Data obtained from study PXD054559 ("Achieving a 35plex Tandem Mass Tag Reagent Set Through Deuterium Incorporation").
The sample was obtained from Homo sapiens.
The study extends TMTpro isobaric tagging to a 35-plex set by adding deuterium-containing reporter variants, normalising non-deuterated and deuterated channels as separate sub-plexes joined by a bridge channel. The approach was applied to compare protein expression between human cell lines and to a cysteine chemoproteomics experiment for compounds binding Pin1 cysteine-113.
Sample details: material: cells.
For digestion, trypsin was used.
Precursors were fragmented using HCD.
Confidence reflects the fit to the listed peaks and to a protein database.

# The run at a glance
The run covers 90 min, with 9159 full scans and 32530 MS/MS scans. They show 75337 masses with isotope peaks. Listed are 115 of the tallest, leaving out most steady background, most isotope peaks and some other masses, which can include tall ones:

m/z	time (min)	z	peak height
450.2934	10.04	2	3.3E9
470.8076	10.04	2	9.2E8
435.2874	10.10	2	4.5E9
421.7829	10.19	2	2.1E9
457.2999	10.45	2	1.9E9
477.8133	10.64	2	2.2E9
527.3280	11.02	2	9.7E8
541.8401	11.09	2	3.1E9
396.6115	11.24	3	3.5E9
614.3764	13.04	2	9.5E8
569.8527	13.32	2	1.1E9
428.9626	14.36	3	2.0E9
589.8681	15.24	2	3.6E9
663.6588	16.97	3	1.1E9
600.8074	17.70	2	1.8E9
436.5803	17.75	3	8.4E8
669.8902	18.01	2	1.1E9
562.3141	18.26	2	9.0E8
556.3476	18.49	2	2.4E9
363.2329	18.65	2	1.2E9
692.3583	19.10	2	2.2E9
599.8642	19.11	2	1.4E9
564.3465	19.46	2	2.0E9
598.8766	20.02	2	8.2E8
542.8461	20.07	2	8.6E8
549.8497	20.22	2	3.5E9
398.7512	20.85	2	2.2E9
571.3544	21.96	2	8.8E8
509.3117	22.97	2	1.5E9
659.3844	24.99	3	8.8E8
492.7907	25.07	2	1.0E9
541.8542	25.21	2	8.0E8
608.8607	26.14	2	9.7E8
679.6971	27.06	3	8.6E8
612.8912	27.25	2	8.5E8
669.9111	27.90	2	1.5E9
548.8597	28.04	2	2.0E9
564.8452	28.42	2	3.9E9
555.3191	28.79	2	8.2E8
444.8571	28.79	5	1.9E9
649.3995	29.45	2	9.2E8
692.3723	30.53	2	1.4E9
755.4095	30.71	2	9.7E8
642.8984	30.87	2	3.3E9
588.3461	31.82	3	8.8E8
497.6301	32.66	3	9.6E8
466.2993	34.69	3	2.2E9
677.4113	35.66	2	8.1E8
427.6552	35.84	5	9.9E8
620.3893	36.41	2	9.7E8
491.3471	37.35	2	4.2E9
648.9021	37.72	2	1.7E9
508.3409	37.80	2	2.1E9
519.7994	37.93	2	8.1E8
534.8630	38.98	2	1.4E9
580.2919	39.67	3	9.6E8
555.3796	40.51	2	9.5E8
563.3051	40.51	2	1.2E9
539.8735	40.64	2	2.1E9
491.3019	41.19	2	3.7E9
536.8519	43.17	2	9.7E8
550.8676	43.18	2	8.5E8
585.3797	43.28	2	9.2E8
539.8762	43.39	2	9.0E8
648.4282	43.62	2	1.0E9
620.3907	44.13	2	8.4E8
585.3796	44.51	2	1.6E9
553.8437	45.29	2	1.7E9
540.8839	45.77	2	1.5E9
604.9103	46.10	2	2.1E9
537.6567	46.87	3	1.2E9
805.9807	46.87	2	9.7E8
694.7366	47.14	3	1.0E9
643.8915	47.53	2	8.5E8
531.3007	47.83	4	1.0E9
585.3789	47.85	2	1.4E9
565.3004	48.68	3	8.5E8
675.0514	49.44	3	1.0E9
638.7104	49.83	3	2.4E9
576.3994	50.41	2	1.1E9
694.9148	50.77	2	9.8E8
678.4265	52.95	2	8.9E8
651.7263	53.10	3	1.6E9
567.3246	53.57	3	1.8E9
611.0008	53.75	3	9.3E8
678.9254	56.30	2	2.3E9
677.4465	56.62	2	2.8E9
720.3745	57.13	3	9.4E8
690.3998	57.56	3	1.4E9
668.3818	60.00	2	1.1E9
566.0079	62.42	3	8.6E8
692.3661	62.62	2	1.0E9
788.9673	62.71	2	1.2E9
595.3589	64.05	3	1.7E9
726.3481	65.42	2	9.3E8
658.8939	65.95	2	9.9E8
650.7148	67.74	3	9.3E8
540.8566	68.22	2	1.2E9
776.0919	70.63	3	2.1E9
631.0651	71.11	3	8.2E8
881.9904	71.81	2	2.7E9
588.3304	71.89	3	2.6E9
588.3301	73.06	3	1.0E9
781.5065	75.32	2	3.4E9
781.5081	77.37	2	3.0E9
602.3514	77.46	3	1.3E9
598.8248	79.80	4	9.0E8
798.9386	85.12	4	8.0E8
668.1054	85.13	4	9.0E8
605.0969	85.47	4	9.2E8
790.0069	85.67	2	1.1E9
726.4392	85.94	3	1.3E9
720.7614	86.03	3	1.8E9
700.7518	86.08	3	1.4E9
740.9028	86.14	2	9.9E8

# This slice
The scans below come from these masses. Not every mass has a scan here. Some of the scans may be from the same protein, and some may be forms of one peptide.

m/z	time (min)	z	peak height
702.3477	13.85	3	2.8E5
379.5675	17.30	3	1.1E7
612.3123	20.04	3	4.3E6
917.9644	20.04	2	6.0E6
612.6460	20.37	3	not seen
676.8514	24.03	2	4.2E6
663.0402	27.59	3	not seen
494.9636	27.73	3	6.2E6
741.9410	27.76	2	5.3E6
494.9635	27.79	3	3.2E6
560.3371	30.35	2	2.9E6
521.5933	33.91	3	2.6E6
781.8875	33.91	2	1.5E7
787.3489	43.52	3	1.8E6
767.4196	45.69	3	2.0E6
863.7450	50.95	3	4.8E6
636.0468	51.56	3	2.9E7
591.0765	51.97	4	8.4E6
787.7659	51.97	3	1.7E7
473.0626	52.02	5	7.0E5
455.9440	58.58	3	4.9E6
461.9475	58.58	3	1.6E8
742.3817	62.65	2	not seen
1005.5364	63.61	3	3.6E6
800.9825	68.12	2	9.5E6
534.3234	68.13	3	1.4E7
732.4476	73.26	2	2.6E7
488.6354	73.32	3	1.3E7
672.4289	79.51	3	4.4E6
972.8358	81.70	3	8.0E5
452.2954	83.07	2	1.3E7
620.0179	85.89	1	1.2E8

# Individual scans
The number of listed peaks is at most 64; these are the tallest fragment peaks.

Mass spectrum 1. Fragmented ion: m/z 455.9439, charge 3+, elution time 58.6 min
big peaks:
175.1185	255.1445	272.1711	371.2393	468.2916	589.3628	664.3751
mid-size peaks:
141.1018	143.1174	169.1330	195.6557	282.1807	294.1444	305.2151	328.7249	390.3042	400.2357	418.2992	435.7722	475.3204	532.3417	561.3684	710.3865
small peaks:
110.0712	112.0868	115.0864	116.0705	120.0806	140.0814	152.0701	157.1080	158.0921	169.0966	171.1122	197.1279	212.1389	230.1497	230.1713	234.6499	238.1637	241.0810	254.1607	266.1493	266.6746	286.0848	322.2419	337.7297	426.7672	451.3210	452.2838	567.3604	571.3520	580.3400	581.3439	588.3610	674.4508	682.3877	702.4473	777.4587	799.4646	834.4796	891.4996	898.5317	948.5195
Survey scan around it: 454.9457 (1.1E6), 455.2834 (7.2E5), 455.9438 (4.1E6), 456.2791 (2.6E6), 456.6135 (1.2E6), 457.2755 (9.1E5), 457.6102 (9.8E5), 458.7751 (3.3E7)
Suggested sequence: (+304.21)-IGGGID(-18.01)VPVPR - 90%
Protein: Far upstream element-binding protein 2 (KHSRP, Q92945)
Peak identities: b4+ = 589.3628, y4+ = 468.2916, y6+ = 664.3751, y2+ = 272.1711, y2-NH3+ = 255.1445, y3+ = 371.2393, y1+ = 175.1185, b3+ = 532.3417, b1+ = 418.2992, b2+ = 475.3204, tag ion = 305.2151, a1+ = 390.3042, int. GI-CO = 143.1174, a4+ = 561.3684, int. VP-CO = 169.1330, int. D(-18.01)VP = 294.1444, b6+ = 799.4646, y7+ = 777.4587, y1-NH3+ = 158.0921, b5+ = 702.4473, y10+ = 948.5195, int. VP = 197.1279, y8+ = 834.4796, y5+ = 567.3604, y4++ = 234.6499, b7+ = 898.5317, imm(R-NH3) = 112.0868, a5+ = 674.4508, y2-H2O+ = 254.1607, y1-H2O+ = 157.1080, y9+ = 891.4996, b4-H2O+ = 571.3520, int. GI = 171.1122

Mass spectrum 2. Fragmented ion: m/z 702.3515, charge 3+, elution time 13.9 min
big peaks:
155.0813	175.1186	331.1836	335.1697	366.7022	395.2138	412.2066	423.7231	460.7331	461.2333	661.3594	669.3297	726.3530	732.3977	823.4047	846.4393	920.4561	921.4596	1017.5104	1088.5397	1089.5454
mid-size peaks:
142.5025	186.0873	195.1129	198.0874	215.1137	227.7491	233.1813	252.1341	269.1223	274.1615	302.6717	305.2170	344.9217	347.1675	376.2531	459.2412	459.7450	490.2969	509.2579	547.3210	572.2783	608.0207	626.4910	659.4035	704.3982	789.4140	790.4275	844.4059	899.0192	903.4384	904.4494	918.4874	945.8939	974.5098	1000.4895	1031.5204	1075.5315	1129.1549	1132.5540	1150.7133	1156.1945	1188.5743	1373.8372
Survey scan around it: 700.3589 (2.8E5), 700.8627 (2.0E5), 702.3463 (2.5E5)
Suggested sequence: (+304.21)-AGGGGGAGGAGGGPPPGPPGAGDR - 99%
Protein: Far upstream element-binding protein 2 (KHSRP, Q92945)
Peak identities: b6+ = 661.3594, y9+ = 823.4047, y10+ M+1 = 921.4596, y10+ = 920.4561, y10++ = 460.7331, y1+ = 175.1186, y11+ = 1017.5104, b9+ = 846.4393, b7+ = 732.3977, y7++ = 335.1697, y8+ = 726.3530, y7+ = 669.3297, b13+ = 1088.5397, y9++ = 412.2066, int. GP = 155.0813, y11++ = 509.2579, y6+ = 572.2783, y14+ = 1188.5743, int. GPP = 252.1341, a7+ = 704.3982, int. PP = 195.1129, b1+ = 376.2531, y10-NH3+ M+1 = 904.4494, y10-NH3+ = 903.4384, b8+ = 789.4140, int. GGGP = 269.1223, int. GGA = 186.0873, b12+ = 1031.5204, b4+ = 547.3210, b3+ = 490.2969, y11-NH3+ = 1000.4895, tag ion = 305.2170, y3+ = 347.1675

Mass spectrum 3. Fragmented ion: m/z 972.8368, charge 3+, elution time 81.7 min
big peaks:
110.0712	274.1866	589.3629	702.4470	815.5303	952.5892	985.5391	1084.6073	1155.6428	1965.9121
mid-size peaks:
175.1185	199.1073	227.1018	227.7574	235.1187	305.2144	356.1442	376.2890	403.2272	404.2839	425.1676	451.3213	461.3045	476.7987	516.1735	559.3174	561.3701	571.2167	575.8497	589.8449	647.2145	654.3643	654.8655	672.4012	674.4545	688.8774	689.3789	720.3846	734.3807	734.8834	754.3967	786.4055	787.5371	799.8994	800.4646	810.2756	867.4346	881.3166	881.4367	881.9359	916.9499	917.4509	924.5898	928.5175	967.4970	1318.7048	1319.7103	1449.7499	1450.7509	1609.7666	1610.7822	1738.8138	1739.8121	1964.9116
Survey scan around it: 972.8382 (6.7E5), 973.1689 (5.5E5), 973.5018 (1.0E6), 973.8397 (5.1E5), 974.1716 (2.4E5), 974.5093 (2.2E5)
Suggested sequence: (+304.21)-VGQILHPEEC(+57.02)MYAVGQGALGVEVR - 99%
Protein: Porphobilinogen deaminase (HMBS, P08397)
Peak identities: imm(H) = 110.0712, b5+ = 815.5303, b4+ = 702.4470, b3+ = 589.3629, y10+ = 985.5391, y18+ M+1 = 1965.9121, y12+ = 1155.6428, b6+ = 952.5892, y11+ = 1084.6073, y2+ = 274.1866, y1+ = 175.1185, y13+ M+1 = 1319.7103, y13+ = 1318.7048, b10++ M+1 = 734.8834, y18+ = 1964.9116, int. PEE = 356.1442, b1+ = 404.2839, int. PEEC(+57.02) = 516.1735, b10++ = 734.3807, b13++ M+1 = 917.4509, b6++ = 476.7987, b12++ M+1 = 881.9359, int. PE = 227.1018, a6+ = 924.5898, a4+ = 674.4545, y8+ = 800.4646, y9+ = 928.5175, y15+ M+1 = 1610.7822, b12++ = 881.4367, b8++ = 589.8449, b9++ M+1 = 654.8655, y5+ = 559.3174, y15+ = 1609.7666, y14+ M+1 = 1450.7509, y16+ M+1 = 1739.8121, y14+ = 1449.7499, int. PE-CO = 199.1073, b9++ = 654.3643, tag ion = 305.2144, b11++ = 799.8994, b13++ = 916.9499, a3+ = 561.3701, b2+ = 461.3045, a5+ = 787.5371, y6+ = 672.4012, int. HP = 235.1187, y3+ = 403.2272, a1+ = 376.2890, int. PEEC(+57.02)M = 647.2145, int. PEEC(+57.02)MY = 810.2756, y16+ = 1738.8138

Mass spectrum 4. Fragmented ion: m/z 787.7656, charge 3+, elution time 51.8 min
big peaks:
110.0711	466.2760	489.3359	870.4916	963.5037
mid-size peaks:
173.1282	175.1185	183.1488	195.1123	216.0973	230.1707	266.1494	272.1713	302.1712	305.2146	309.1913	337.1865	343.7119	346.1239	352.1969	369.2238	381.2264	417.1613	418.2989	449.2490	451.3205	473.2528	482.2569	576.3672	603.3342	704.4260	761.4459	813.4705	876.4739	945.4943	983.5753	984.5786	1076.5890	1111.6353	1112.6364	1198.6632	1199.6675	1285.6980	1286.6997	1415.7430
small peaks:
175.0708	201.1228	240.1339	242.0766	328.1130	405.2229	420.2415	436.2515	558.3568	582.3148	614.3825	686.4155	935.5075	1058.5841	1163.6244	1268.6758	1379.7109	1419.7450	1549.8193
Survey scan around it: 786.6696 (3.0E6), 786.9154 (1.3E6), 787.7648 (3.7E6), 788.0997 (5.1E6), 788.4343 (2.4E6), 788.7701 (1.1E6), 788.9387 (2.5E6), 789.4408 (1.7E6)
Suggested sequence: (+304.21)-LASQGDSISSQLGPIHPPPR - 99%
Protein: Far upstream element-binding protein 2 (KHSRP, Q92945)
Peak identities: y4+ = 466.2760, y8+ = 870.4916, imm(H) = 110.0711, b7+ = 963.5037, b2+ = 489.3359, b6+ = 876.4739, b7-H2O+ = 945.4943, y9+ M+1 = 984.5786, b1+ = 418.2989, y3+ = 369.2238, y7+ = 813.4705, y9+ = 983.5753, b4+ = 704.4260, b3+ = 576.3672, y12+ = 1285.6980, y5+ = 603.3342, y11+ M+1 = 1199.6675, y1+ = 175.1185, y4-NH3+ = 449.2490, b8+ = 1076.5890, y11+ = 1198.6632, b5+ = 761.4459, int. SQ = 216.0973, y2+ = 272.1713, y10+ M+1 = 1112.6364, y3-NH3+ = 352.1969, tag ion = 305.2146, y5++ = 302.1712, int. PP = 195.1123, int. SI-CO = 173.1282, y10+ = 1111.6353, b9+ = 1163.6244, y12-NH3+ = 1268.6758, b3-H2O+ = 558.3568, b8-H2O+ = 1058.5841, a7+ = 935.5075, b4-H2O+ = 686.4155, int. SS = 175.0708, int. SI = 201.1228, int. GPIH = 405.2229

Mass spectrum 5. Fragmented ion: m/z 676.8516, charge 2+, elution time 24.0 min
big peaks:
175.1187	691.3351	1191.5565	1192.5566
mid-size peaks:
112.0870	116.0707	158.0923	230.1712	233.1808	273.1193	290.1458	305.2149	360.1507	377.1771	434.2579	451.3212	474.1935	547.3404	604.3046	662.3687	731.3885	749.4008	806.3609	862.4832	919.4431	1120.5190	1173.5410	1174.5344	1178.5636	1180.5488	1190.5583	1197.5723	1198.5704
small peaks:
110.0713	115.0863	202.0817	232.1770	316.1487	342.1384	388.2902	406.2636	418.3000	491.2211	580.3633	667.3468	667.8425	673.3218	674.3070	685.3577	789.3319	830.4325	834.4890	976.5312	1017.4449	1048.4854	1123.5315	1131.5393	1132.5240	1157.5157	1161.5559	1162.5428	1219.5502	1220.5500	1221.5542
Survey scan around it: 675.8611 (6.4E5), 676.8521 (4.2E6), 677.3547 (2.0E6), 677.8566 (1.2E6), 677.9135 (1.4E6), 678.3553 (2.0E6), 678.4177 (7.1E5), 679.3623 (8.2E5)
Suggested sequence: (+304.21)-ELDSLNSDR - 99%
Protein: D-beta-hydroxybutyrate dehydrogenase, mitochondrial (BDH1, Q02338)
Peak identities: y6+ = 691.3351, y1+ = 175.1187, b3+ = 662.3687, y8+ = 919.4431, b4+ = 749.4008, b1+ = 434.2579, y1-NH3+ = 158.0923, tag ion = 305.2149, y2-NH3+ = 273.1193, y4-NH3+ = 474.1935, y7+ = 806.3609, b5+ = 862.4832, b4-H2O+ = 731.3885, y3+ = 377.1771, imm(R-NH3) = 112.0870, b2+ = 547.3404, y3-NH3+ = 360.1507, y5+ = 604.3046, y2+ = 290.1458, b6+ = 976.5312, precursor-H2O++ = 667.8425, y6-H2O+ = 673.3218, y4+ = 491.2211, y7-NH3+ = 789.3319, a1+ = 406.2636, y6-NH3+ = 674.3070, a5+ = 834.4890, int. NS = 202.0817, int. LDS = 316.1487, b8-NH3+ = 1161.5559

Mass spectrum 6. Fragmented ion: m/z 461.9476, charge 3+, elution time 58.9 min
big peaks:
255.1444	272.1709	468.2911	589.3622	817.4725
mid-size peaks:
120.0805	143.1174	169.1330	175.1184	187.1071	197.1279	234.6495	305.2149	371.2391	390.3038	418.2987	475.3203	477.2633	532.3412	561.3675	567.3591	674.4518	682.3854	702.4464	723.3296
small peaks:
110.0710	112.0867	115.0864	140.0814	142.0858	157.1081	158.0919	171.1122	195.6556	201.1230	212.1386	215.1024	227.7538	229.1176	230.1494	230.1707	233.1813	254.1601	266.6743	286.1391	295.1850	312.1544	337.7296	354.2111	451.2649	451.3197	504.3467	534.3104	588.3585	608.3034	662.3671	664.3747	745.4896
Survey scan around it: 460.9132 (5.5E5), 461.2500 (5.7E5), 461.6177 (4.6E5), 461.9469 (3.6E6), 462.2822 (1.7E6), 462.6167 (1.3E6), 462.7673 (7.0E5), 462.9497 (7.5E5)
Compared with scan 1, the neutral mass is about 18.01 Da heavier. Recurring here: that scan's b4+, b5+, y1+, y2+, y3+, y4+, y4++ and y5+. Shifted by that mass: scan 1's b6+ to 817.4725, y6+ to 682.3854.
Suggested sequence: (+304.21)-IGGGIDVPVPR - 99%
Protein: Far upstream element-binding protein 2 (KHSRP, Q92945)
Peak identities: y4+ = 468.2911, b4+ = 589.3622, b6+ = 817.4725, y2+ = 272.1709, y2-NH3+ = 255.1444, b1+ = 418.2987, y5+ = 567.3591, y6+ = 682.3854, int. VP-CO = 169.1330, b3+ = 532.3412, y4++ = 234.6495, y1+ = 175.1184, int. DV-CO = 187.1071, b2+ = 475.3203, int. VP = 197.1279, y3+ = 371.2391, b5+ = 702.4464, a1+ = 390.3038, a4+ = 561.3675, tag ion = 305.2149, int. GI-CO = 143.1174, a5+ = 674.4518, int. ID = 229.1176, y1-NH3+ = 158.0919, int. GI = 171.1122, int. ID-CO = 201.1230, int. GID = 286.1391, y4-NH3+ = 451.2649, imm(R-NH3) = 112.0867, y1-H2O+ = 157.1081, y2-H2O+ = 254.1601, int. DVP = 312.1544, y3-NH3+ = 354.2111, int. DV = 215.1024, y6-H2O+ = 664.3747, a3+ = 504.3467

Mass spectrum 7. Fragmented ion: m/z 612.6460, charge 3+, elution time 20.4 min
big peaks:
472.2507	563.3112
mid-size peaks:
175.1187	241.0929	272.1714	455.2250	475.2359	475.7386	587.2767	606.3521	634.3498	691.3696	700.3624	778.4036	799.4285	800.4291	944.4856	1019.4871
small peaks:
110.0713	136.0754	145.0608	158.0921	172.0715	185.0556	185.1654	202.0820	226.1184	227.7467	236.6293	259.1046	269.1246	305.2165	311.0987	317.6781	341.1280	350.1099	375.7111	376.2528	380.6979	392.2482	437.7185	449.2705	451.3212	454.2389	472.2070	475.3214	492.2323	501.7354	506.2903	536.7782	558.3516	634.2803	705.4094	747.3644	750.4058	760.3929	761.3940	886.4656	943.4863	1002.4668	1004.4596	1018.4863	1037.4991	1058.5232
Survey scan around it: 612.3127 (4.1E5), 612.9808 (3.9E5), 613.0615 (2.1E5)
Suggested sequence: (+304.21)-SGGGAGSNGSVLDPAER via the M+1 peak - 99%
Protein: Isoform 3 of Plectin (PLEC, Q15149-3) (or a close relative)
Peak identities: y4+ = 472.2507, b4+ = 563.3112, b5+ = 634.3498, y1+ = 175.1187, b6+ = 691.3696, y6+ = 700.3624, y7+ M+1 = 800.4291, y5+ = 587.2767, b7+ = 778.4036, a5+ = 606.3521, b10-H2O+ M+1 = 1019.4871, y4-NH3+ = 455.2250, y7+ = 799.4285, y9+ M+1 = 944.4856, int. GSN-H2O = 241.0929, int. NG = 172.0715, b3+ = 506.2903, y9+ = 943.4863, b7-H2O+ M+1 = 761.3940, y8+ = 886.4656, b7-H2O+ = 760.3929, int. GS = 145.0608, int. SN = 202.0820, b2+ = 449.2705, y1-NH3+ = 158.0921, tag ion = 305.2165, b10-H2O+ = 1018.4863, b1+ = 392.2482, y4++ = 236.6293, a7+ = 750.4058, int. GSN = 259.1046, y4-H2O+ = 454.2389

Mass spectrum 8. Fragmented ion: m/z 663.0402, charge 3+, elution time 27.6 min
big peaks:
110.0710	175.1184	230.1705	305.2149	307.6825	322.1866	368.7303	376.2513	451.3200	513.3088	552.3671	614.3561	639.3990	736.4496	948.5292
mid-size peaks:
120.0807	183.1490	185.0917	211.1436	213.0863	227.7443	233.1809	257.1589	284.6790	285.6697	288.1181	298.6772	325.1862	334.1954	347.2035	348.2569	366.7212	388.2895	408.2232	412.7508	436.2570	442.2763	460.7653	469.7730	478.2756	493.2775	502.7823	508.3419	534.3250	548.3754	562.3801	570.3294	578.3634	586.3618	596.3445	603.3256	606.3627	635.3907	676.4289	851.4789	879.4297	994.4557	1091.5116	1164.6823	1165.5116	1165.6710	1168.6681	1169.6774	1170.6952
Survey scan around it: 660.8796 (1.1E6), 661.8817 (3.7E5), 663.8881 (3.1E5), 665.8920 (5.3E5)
Suggested sequence: (+304.21)-AHTPLNTPDPSTK(+304.21) - 99%
Protein: Histone-lysine N-methyltransferase SETD2 (SETD2, Q9BYW2)
Peak identities: y4+ = 736.4496, y1+ = 451.3200, b3+ = 614.3561, b1+ = 376.2513, y3+ = 639.3990, b2+ = 513.3088, imm(H) = 110.0710, tag ion = 305.2149, b3++ = 307.6825, y4++ = 368.7303, y6+ = 948.5292, y2+ = 552.3671, int. PS = 185.0917, b6-H2O++ = 460.7653, b2++ = 257.1589, int. PLN = 325.1862, int. PD = 213.0863, a3+ = 586.3618, y5+ = 851.4789, b5++ = 412.7508, b6++ = 469.7730, int. PL-CO = 183.1490, b4-H2O++ = 347.2035, b3-H2O++ = 298.6772, a1+ = 348.2569, int. PL = 211.1436, b3-H2O+ = 596.3445

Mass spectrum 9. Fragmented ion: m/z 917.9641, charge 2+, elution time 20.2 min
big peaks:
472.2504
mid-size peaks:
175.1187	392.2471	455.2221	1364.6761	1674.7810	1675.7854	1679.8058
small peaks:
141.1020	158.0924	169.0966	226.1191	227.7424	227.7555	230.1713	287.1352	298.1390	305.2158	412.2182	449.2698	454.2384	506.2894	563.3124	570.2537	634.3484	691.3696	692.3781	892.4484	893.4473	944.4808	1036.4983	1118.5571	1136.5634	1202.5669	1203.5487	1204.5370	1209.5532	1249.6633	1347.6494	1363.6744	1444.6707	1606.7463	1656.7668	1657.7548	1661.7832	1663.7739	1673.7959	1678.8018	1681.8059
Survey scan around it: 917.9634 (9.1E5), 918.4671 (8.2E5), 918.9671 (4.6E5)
Suggested sequence: (+304.21)-SGGGAGSNGSVLDPAER - 99%
Protein: Isoform 3 of Plectin (PLEC, Q15149-3) (or a close relative)
Peak identities: y4+ = 472.2504, y1+ = 175.1187, y4-NH3+ = 455.2221, b1+ = 392.2471, b13+ = 1363.6744, b5+ = 634.3484, b4+ = 563.3124, y5-NH3+ = 570.2537, tag ion = 305.2158, y1-NH3+ = 158.0924, b10+ = 1036.4983, b3+ = 506.2894, b8+ = 892.4484, y4-H2O+ = 454.2384, int. PA = 169.0966, int. PA-CO = 141.1020, y2-NH3+ = 287.1352, int. PAE = 298.1390, b6+ = 691.3696, b2+ = 449.2698

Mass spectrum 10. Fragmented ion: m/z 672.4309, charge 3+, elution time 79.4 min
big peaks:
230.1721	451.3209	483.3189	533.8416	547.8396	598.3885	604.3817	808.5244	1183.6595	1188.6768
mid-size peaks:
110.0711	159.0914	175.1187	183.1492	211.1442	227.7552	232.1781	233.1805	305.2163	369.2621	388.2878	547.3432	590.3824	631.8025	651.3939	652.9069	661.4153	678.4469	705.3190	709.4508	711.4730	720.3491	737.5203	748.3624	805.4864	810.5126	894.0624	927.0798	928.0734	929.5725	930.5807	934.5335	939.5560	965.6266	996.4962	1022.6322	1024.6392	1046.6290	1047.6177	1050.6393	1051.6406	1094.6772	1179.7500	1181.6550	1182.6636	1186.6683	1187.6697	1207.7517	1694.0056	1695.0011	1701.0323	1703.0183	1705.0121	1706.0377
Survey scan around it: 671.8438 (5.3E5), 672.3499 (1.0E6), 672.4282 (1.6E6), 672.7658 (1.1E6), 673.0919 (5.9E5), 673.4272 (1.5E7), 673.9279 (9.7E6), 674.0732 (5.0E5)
Suggested sequence: (+304.21)-K(+304.21)LDELPIFK(+304.21) - 99%
Protein: Histone-lysine N-methyltransferase SETD2 (SETD2, Q9BYW2)
Peak identities: y4+ = 808.5244, b4++ = 547.8396, y2+ = 598.3885, y1+ = 451.3209, b5++ = 604.3817, b3++ = 483.3189, int. LP-CO = 183.1492, b3+ = 965.6266, b7++ = 709.4508, b4+ = 1094.6772, y3+ = 711.4730, b5+ = 1207.7517, b6++ = 652.9069, tag ion = 305.2163, int. LP = 211.1442, b1++ = 369.2621, b1+ = 737.5203

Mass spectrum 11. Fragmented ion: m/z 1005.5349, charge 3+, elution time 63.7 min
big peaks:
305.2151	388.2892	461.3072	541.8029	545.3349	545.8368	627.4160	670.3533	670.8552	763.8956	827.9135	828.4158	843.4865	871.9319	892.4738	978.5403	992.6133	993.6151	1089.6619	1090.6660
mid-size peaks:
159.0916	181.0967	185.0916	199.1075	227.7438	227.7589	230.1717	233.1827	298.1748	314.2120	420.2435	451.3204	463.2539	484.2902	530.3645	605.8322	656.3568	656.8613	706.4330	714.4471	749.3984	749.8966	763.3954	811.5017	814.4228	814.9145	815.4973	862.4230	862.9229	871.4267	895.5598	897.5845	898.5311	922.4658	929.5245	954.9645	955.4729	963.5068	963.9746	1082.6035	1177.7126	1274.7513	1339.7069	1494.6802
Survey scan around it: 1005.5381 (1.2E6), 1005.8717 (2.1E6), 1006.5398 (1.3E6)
Suggested sequence: (+304.21)-DK(+304.21)DDQEWESPSPPK(+304.21)PTVF - 99%
Protein: Death-associated protein 1 (DAP, P51397)
Peak identities: y7+ M+1 = 1090.6660, y7+ = 1089.6619, b6++ M+1 = 670.8552, b8++ M+1 = 828.4158, y7++ M+1 = 545.8368, b6++ = 670.3533, y7++ = 545.3349, b4++ = 541.8029, b9++ M+1 = 871.9319, int. PPK(+304.21) = 627.4160, tag ion = 305.2151, b8++ = 827.9135, y6+ M+1 = 993.6151, y6+ = 992.6133, b9++ = 871.4267, b1+ = 420.2435, b4+ = 1082.6035, b7++ = 763.3954, y4+ = 463.2539, b9-NH3++ = 862.9229, b3++ = 484.2902, b5++ = 605.8322, y5+ = 895.5598, b11-NH3++ M+1 = 955.4729, b6+ = 1339.7069, int. SPPK(+304.21) = 714.4471, int. PSPPK(+304.21) = 811.5017, b9-H2O++ = 862.4230, int. PTV = 298.1748, b11-NH3++ = 954.9645, imm(W) = 159.0916

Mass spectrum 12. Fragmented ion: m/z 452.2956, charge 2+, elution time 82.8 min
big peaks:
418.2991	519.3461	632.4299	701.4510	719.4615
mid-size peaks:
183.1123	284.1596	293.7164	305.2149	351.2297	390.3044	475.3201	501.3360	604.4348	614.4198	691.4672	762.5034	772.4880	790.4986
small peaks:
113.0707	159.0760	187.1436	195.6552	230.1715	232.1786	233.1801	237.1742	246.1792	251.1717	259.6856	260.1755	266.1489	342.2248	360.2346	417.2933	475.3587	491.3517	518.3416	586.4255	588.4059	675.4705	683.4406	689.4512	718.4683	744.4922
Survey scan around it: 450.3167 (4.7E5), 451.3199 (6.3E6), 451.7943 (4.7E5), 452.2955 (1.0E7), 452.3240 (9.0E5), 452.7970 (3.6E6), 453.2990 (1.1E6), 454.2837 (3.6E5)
Suggested sequence: not identified

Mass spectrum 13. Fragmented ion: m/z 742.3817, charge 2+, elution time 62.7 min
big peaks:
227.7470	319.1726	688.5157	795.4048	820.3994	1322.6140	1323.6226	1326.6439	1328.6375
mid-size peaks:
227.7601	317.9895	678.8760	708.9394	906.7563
Suggested sequence: none found

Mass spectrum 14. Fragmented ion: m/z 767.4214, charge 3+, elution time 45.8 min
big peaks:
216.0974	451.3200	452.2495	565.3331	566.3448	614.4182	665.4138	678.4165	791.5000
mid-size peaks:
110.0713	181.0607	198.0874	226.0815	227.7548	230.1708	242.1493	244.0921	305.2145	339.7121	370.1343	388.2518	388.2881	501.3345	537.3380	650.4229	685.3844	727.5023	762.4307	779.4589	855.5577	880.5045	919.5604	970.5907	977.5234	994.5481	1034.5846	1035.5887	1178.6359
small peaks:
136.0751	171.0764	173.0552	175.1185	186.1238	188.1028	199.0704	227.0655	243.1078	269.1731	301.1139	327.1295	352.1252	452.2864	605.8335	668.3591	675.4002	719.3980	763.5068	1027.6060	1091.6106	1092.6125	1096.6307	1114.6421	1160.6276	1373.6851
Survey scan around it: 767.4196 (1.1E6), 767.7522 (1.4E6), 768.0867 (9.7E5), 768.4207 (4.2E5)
Suggested sequence: (+304.21)-M(+15.99)ILIQDGSQNTNVDK(+304.21) - 99%
Protein: Far upstream element-binding protein 2 (KHSRP, Q92945)
Peak identities: y2+ = 566.3448, b3+ = 678.4165, y1+ = 451.3200, b2+ = 565.3331, b4+ = 791.5000, b1+ = 452.2495, y3+ = 665.4138, b3-CH4SO+ = 614.4182, int. SQ = 216.0974, y4+ = 779.4589, b4-CH4SO+ = 727.5023, tag ion = 305.2145, b5+ = 919.5604, y5+ = 880.5045, b2-CH4SO+ = 501.3345, int. QD = 244.0921, y6-NH3+ = 977.5234, int. SQ-H2O = 198.0874, b6-CH4SO+ = 970.5907, y6+ = 994.5481, a2+ = 537.3380, b5-CH4SO+ = 855.5577, b6+ M+1 = 1035.5887, b6+ = 1034.5846, a3+ = 650.4229, int. IQ = 242.1493, y4-NH3+ = 762.4307, b8+ = 1178.6359, int. QDG = 301.1139, b8-CH4SO+ = 1114.6421, b7+ M+1 = 1092.6125, b7-CH4SO+ = 1027.6060, b7+ = 1091.6106, int. QN = 243.1078, a4+ = 763.5068, int. SQ-CO = 188.1028, b8-H2O+ = 1160.6276, int. DG = 173.0552

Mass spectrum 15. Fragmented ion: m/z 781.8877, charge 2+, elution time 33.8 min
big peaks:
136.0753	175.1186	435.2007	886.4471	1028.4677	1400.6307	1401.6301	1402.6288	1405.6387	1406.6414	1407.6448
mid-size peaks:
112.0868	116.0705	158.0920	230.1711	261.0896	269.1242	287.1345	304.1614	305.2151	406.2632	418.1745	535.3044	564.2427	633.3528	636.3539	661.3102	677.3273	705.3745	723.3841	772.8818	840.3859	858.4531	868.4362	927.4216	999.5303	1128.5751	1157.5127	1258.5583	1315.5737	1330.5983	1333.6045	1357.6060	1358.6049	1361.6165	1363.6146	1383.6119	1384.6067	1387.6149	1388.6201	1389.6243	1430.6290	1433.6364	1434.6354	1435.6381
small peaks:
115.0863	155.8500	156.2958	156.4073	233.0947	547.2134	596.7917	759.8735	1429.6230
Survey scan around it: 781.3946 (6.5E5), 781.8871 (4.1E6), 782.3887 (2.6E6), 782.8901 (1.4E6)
Suggested sequence: (+304.21)-TETSYLEMER - 99%
Protein: Histone-lysine N-methyltransferase SETD2 (SETD2, Q9BYW2)
Peak identities: y1+ = 175.1186, b5+ = 886.4471, y3+ = 435.2007, y8+ = 1028.4677, imm(Y) = 136.0753, b4+ = 723.3841, b7+ = 1128.5751, b4-H2O+ = 705.3745, b6+ = 999.5303, y9+ = 1157.5127, y7+ = 927.4216, b1+ = 406.2632, y3-NH3+ = 418.1745, y1-NH3+ = 158.0920, y5+ = 677.3273, a5+ = 858.4531, b2+ = 535.3044, y6+ = 840.3859, y2-NH3+ = 287.1345, tag ion = 305.2151, b5-H2O+ = 868.4362, y4+ = 564.2427, b3+ = 636.3539, imm(R-NH3) = 112.0868, y2+ = 304.1614, precursor-H2O++ = 772.8818, y4-NH3+ = 547.2134

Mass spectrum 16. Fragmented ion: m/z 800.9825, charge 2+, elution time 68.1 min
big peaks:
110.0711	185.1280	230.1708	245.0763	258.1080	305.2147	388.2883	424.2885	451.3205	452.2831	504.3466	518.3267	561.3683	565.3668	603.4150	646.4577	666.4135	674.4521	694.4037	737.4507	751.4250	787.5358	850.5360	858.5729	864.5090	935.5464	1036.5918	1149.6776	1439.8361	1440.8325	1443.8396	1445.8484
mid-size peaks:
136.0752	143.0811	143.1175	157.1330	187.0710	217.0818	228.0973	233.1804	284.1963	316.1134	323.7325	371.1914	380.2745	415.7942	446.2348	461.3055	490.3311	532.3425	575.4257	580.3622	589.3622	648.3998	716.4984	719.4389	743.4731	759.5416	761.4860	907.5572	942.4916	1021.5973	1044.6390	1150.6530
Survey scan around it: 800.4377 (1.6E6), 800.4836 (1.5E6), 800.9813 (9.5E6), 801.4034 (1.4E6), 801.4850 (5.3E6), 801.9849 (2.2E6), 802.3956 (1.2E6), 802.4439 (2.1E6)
Suggested sequence: (+304.21)-FLTALGNEK(+304.21) - 99%
Protein: Histone-lysine N-methyltransferase SETD2 (SETD2, Q9BYW2)
Peak identities: b1+ = 452.2831, b4+ = 737.4507, tag ion = 305.2147, y4+ = 751.4250, y1+ = 451.3205, b3+ = 666.4135, b2+ = 565.3668, b5+ = 850.5360, y5+ = 864.5090, a1+ = 424.2885, y6+ = 935.5464, y7+ = 1036.5918, y3+ = 694.4037, y8+ = 1149.6776, b6+ = 907.5572, b4-H2O+ = 719.4389, b7+ = 1021.5973, y2+ = 580.3622, b3-H2O+ = 648.3998

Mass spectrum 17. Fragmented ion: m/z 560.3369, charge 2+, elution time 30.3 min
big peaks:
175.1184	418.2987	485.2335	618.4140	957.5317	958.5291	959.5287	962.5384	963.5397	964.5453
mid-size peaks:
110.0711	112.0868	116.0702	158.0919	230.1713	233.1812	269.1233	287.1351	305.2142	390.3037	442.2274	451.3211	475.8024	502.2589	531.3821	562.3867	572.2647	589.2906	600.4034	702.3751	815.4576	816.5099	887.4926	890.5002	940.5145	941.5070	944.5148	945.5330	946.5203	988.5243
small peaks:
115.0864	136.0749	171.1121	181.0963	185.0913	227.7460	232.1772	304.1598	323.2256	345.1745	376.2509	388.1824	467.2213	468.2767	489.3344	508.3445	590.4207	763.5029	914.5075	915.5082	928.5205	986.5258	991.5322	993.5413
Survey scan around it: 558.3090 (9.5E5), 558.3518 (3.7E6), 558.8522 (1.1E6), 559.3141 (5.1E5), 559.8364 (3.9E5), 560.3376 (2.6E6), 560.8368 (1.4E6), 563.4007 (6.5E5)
Suggested sequence: (+304.21)-LLSPTER - 95%
Protein: Dipeptidyl peptidase 3 (DPP3, Q9NY33)
Peak identities: y1+ = 175.1184, b3+ = 618.4140, y4-NH3+ = 485.2335, b1+ = 418.2987, b2+ = 531.3821, y6+ = 702.3751, y4+ = 502.2589, y5-NH3+ = 572.2647, tag ion = 305.2142, y1-NH3+ = 158.0919, a1+ = 390.3037, y5+ = 589.2906, b3-H2O+ = 600.4034, y2-NH3+ = 287.1351, imm(R-NH3) = 112.0868, b5+ = 816.5099, y2+ = 304.1598, a3+ = 590.4207, y3-NH3+ = 388.1824

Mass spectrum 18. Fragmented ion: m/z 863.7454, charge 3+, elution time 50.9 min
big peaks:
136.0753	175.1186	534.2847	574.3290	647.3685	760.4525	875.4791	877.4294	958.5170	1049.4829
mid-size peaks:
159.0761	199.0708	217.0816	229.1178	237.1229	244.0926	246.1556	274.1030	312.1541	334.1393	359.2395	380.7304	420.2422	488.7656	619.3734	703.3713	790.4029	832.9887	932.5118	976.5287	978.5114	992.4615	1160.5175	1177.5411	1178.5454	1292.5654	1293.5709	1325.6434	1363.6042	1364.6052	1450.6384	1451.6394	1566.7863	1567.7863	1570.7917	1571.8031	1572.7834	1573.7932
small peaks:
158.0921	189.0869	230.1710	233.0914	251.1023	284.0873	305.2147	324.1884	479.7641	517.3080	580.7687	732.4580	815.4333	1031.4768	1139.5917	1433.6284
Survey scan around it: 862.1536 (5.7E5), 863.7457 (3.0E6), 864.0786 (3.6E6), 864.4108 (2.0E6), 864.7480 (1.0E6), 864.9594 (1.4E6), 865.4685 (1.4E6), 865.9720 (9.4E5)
Suggested sequence: (+304.21)-DNLLDTYSADQGDSSEGGTLAR - 99%
Protein: Sulfhydryl oxidase 2 (QSOX2, Q6ZRP7)
Peak identities: b3+ = 647.3685, imm(Y) = 136.0753, b5+ = 875.4791, y11+ = 1049.4829, b2+ = 534.2847, b4+ = 760.4525, y9+ = 877.4294, y6+ = 574.3290, y1+ = 175.1186, b6-H2O+ = 958.5170, b6+ = 976.5287, y8+ = 790.4029, y13+ M+1 = 1293.5709, y12+ M+1 = 1178.5454, a3+ = 619.3734, y12+ = 1177.5411, y12-NH3+ = 1160.5175, y15+ M+1 = 1451.6394, y10+ = 992.4615, y7+ = 703.3713, y13+ = 1292.5654, y2+ = 246.1556, b1+ = 420.2422, y15+ = 1450.6384, y14+ M+1 = 1364.6052, int. DT = 217.0816, y14+ = 1363.6042, int. LD = 229.1178, int. DQ = 244.0926, y3+ = 359.2395, int. SA = 159.0761, int. SAD = 274.1030, int. DT-H2O = 199.0708, int. DT-CO = 189.0869, int. YS = 251.1023, y5+ = 517.3080, int. YS-H2O = 233.0914, y1-NH3+ = 158.0921, b7+ = 1139.5917, tag ion = 305.2147, a4+ = 732.4580, y11-H2O+ = 1031.4768

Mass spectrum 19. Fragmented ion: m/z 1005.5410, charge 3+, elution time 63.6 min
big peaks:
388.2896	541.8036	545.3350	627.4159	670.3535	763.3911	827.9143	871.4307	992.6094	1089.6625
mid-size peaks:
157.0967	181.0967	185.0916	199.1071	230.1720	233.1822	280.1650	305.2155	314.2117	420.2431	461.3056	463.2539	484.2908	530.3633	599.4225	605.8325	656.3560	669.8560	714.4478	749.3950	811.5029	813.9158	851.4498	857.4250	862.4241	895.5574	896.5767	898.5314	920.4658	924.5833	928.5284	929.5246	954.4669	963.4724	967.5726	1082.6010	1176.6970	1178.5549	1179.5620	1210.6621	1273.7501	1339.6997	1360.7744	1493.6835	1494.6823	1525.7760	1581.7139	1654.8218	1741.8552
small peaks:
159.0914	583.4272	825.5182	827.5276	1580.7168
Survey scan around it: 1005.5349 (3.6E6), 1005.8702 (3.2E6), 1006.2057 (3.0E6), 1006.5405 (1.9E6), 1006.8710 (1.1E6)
The same precursor as scan 11 and at about the same time. Shared peaks include that scan's b7++, b8++, b9++, y4+, y5+, y6+, y7+ and y7++.
Suggested sequence: (+304.21)-DK(+304.21)DDQEWESPSPPK(+304.21)PTVF - 99%
Protein: Death-associated protein 1 (DAP, P51397)
Peak identities: y7+ = 1089.6625, b6++ = 670.3535, y7++ = 545.3350, b8++ = 827.9143, int. PPK(+304.21) = 627.4159, b4++ = 541.8036, b9++ = 871.4307, b7++ = 763.3911, y6+ = 992.6094, tag ion = 305.2155, b9-H2O++ = 862.4241, int. PK(+304.21) = 530.3633, b4+ = 1082.6010, y5+ = 895.5574, int. PSPPK(+304.21) = 811.5029, b1+ = 420.2431, b3++ = 484.2908, b6+ = 1339.6997, b5++ = 605.8325, int. SPPK(+304.21) = 714.4478, y9+ = 1273.7501, y4+ = 463.2539, b8+ = 1654.8218, b11++ = 963.4724, b11-H2O++ = 954.4669, int. PPK(+304.21)PTV = 924.5833, int. SP = 185.0916, b3+ = 967.5726, int. SP-CO = 157.0967, int. PT = 199.1071, y8+ = 1176.6970, b5+ = 1210.6621, y10+ = 1360.7744, b9+ = 1741.8552, int. PT-H2O = 181.0967, b7+ = 1525.7760, int. PK(+304.21)PTV = 827.5276, imm(W) = 159.0914, int. PPK(+304.21)PT = 825.5182

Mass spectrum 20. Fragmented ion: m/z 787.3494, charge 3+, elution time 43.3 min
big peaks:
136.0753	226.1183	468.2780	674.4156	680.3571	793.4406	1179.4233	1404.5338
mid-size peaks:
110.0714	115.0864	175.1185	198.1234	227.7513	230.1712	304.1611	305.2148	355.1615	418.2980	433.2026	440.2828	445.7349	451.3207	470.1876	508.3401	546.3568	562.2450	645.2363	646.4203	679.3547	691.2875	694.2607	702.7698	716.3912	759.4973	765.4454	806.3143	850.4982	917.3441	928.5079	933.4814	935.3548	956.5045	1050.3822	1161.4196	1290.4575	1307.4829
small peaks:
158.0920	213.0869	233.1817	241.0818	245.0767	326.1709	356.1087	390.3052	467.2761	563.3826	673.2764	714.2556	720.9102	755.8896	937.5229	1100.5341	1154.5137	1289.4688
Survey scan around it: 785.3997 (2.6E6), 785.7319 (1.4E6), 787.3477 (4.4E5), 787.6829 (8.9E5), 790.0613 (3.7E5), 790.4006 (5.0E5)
Suggested sequence: (+304.21)-YPDLYPQEDEDEEEER - 99%
Protein: Mitochondrial intermembrane space import and assembly protein 40 (CHCHD4, Q8N4Q1)
Peak identities: imm(Y) = 136.0753, b3+ = 680.3571, b1+ = 468.2780, b4+ = 793.4406, y9+ = 1179.4233, y11+ = 1404.5338, int. PQ = 226.1183, y1+ = 175.1185, y5+ = 691.2875, y7+ = 935.3548, y8+ = 1050.3822, b5+ = 956.5045, y10-NH3+ = 1290.4575, y2+ = 304.1611, y6+ = 806.3143, tag ion = 305.2148, a1+ = 440.2828, a5+ = 928.5079, y4+ = 562.2450, y11++ = 702.7698, int. PQ-CO = 198.1234, y10+ = 1307.4829, a4+ = 765.4454, y9-H2O+ = 1161.4196, int. PQE = 355.1615, y11-NH3++ = 694.2607, y7-H2O+ = 917.3441, int. PQED = 470.1876, y3+ = 433.2026, y10-H2O++ = 645.2363, int. PD = 213.0869, y10-H2O+ = 1289.4688, int. ED = 245.0767, y1-NH3+ = 158.0920, int. PQEDED = 714.2556, y5-H2O+ = 673.2764, int. PDL = 326.1709

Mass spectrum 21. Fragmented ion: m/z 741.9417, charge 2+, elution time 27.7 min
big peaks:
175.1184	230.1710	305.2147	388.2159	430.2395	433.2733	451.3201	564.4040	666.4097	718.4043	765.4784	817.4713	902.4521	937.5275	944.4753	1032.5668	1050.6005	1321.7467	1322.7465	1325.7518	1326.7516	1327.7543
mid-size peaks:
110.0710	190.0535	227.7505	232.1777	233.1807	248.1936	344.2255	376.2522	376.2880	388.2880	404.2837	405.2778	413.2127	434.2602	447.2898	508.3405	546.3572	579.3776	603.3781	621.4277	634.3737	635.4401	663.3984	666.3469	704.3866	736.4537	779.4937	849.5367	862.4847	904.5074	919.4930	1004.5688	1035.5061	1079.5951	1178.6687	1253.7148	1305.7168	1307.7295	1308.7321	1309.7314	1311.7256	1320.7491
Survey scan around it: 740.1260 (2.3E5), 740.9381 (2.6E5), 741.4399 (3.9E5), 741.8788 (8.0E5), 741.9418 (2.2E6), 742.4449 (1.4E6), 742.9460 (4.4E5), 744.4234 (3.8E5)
Suggested sequence: (+304.21)-QLGDVSQK(+304.21) - 99%
Protein: Single-stranded DNA-binding protein, mitochondrial (SSBP1, Q04837)
Peak identities: y1+ = 451.3201, b4+ = 718.4043, b1+ = 433.2733, tag ion = 305.2147, y3+ = 666.4097, y4+ = 765.4784, b5+ = 817.4713, y6+ = 937.5275, b7+ = 1032.5668, b2+ = 546.3572, a1+ = 405.2778, b6+ = 904.5074, y2+ = 579.3776, b3+ = 603.3781, a7+ = 1004.5688

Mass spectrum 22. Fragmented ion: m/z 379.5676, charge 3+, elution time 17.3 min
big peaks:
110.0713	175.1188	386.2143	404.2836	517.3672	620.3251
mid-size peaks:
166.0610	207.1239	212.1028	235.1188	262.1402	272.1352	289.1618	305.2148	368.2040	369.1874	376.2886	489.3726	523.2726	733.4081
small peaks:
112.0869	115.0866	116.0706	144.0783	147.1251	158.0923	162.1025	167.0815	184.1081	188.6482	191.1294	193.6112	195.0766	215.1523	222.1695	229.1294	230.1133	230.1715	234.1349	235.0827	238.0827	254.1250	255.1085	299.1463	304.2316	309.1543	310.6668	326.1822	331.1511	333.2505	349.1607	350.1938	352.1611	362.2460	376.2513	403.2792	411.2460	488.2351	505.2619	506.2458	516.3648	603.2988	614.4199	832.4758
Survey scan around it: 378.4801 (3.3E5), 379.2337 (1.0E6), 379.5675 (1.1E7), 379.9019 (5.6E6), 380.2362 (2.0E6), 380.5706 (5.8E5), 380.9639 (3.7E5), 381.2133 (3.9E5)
Suggested sequence: (+304.21)-VLPHPNR - 99%
Protein: Y-box-binding protein 3 (YBX3, P16989)
Peak identities: b2+ = 517.3672, y3+ = 386.2143, b1+ = 404.2836, y5+ = 620.3251, y1+ = 175.1188, imm(H) = 110.0713, y3-NH3+ = 369.1874, a1+ = 376.2886, y4+ = 523.2726, int. PH = 235.1188, tag ion = 305.2148, y2-NH3+ = 272.1352, y6+ = 733.4081, int. PH-CO = 207.1239, int. PN = 212.1028, y4++ = 262.1402, y2+ = 289.1618, a2+ = 489.3726, y3-H2O+ = 368.2040, y5++ = 310.6668, y1-NH3+ = 158.0923, y5-NH3+ = 603.2988, y3++ = 193.6112, imm(R-NH3) = 112.0869, y4-NH3+ = 506.2458, b3+ = 614.4199, int. PN-CO = 184.1081, y4-H2O+ = 505.2619, int. HPN = 349.1607

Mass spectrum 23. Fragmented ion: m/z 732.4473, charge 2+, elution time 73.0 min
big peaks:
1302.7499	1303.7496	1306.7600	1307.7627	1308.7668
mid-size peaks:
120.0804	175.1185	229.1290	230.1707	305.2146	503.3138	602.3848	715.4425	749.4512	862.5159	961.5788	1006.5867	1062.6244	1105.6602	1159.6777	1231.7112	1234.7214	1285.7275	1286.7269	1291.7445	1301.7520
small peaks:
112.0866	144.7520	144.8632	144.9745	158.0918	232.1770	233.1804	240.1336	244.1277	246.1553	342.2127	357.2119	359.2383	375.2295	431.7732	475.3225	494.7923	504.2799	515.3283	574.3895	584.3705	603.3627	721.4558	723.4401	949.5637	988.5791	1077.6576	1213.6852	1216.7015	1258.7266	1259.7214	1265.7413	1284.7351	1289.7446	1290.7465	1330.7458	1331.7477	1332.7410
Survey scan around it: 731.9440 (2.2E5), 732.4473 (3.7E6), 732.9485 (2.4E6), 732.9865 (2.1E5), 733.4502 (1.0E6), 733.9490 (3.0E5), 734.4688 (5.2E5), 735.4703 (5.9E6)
Suggested sequence: (+304.21)-PTVFISGVIAR - 99%
Protein: Death-associated protein 1 (DAP, P51397)
Peak identities: y1+ = 175.1185, b4+ = 749.4512, y8+ = 862.5159, b3+ = 602.3848, b7+ = 1006.5867, tag ion = 305.2146, b2+ = 503.3138, y9+ = 961.5788, y10+ = 1062.6244, imm(F) = 120.0804, y2-NH3+ = 229.1290, b8+ = 1105.6602, y7+ = 715.4425, y1-NH3+ = 158.0918, y5+ = 515.3283, precursor-H2O++ = 723.4401, a3+ = 574.3895, y3-NH3+ = 342.2127, y2+ = 246.1553, b7-H2O+ = 988.5791, b3-H2O+ = 584.3705, int. ISGV = 357.2119, a2+ = 475.3225, imm(R-NH3) = 112.0866, y3+ = 359.2383, int. SGV = 244.1277, a4+ = 721.4558, a8+ = 1077.6576, b6+ = 949.5637

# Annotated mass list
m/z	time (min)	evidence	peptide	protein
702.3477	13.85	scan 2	(+304.21)-AGGGGGAGGAGGGPPPGPPGAGDR	KHSRP
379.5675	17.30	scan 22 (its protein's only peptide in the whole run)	(+304.21)-VLPHPNR	YBX3 (rests on one peptide)
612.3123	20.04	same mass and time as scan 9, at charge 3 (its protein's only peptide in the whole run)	(+304.21)-SGGGAGSNGSVLDPAER	PLEC (or a close relative) (rests on one peptide)
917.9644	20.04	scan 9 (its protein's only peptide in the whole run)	(+304.21)-SGGGAGSNGSVLDPAER	PLEC (or a close relative) (rests on one peptide)
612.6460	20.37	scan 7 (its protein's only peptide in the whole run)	(+304.21)-SGGGAGSNGSVLDPAER via the M+1 peak	PLEC (or a close relative) (rests on one peptide)
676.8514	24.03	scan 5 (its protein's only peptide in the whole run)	(+304.21)-ELDSLNSDR	BDH1 (rests on one peptide)
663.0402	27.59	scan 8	(+304.21)-AHTPLNTPDPSTK(+304.21)	SETD2
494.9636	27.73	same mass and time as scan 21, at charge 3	(+304.21)-QLGDVSQK(+304.21)	SSBP1
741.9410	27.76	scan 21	(+304.21)-QLGDVSQK(+304.21)	SSBP1
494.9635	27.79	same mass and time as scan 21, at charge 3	(+304.21)-QLGDVSQK(+304.21)	SSBP1
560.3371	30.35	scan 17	(+304.21)-LLSPTER	DPP3
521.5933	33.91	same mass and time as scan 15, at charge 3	(+304.21)-TETSYLEMER	SETD2
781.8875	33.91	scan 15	(+304.21)-TETSYLEMER	SETD2
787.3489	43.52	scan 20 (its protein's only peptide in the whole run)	(+304.21)-YPDLYPQEDEDEEEER	CHCHD4 (rests on one peptide)
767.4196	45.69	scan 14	(+304.21)-M(+15.99)ILIQDGSQNTNVDK(+304.21)	KHSRP
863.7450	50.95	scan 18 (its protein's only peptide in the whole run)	(+304.21)-DNLLDTYSADQGDSSEGGTLAR	QSOX2 (rests on one peptide)
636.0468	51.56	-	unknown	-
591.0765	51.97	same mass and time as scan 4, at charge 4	(+304.21)-LASQGDSISSQLGPIHPPPR	KHSRP
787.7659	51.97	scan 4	(+304.21)-LASQGDSISSQLGPIHPPPR	KHSRP
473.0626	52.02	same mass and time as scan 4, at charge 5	(+304.21)-LASQGDSISSQLGPIHPPPR	KHSRP
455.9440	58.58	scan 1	(+304.21)-IGGGID(-18.01)VPVPR	KHSRP
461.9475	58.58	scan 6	(+304.21)-IGGGIDVPVPR	KHSRP
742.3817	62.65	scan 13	unknown	-
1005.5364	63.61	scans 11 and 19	(+304.21)-DK(+304.21)DDQEWESPSPPK(+304.21)PTVF	DAP
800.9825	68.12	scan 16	(+304.21)-FLTALGNEK(+304.21)	SETD2
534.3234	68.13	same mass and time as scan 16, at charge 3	(+304.21)-FLTALGNEK(+304.21)	SETD2
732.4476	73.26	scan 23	(+304.21)-PTVFISGVIAR	DAP
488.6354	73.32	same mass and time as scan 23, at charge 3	(+304.21)-PTVFISGVIAR	DAP
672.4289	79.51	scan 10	(+304.21)-K(+304.21)LDELPIFK(+304.21)	SETD2
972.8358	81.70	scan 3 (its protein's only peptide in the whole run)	(+304.21)-VGQILHPEEC(+57.02)MYAVGQGALGVEVR	HMBS (rests on one peptide)
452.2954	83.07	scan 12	unknown	-
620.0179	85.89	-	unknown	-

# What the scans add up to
- Scans 1, 2, 4, 6 and 14: 4 peptides of Far upstream element-binding protein 2 (KHSRP, Q92945). These scans cover residues 17-40, 123-142, 267-281 and 321-331 of its 711 residues.
- Scans 8, 10, 15 and 16: 4 peptides of Histone-lysine N-methyltransferase SETD2 (SETD2, Q9BYW2). These scans cover residues 88-96, 497-506, 629-637 and 1851-1863 of its 2564 residues.
- Scans 11, 19 and 23: 2 peptides of Death-associated protein 1 (DAP, P51397). These scans cover residues 41-65 of its 102 residues.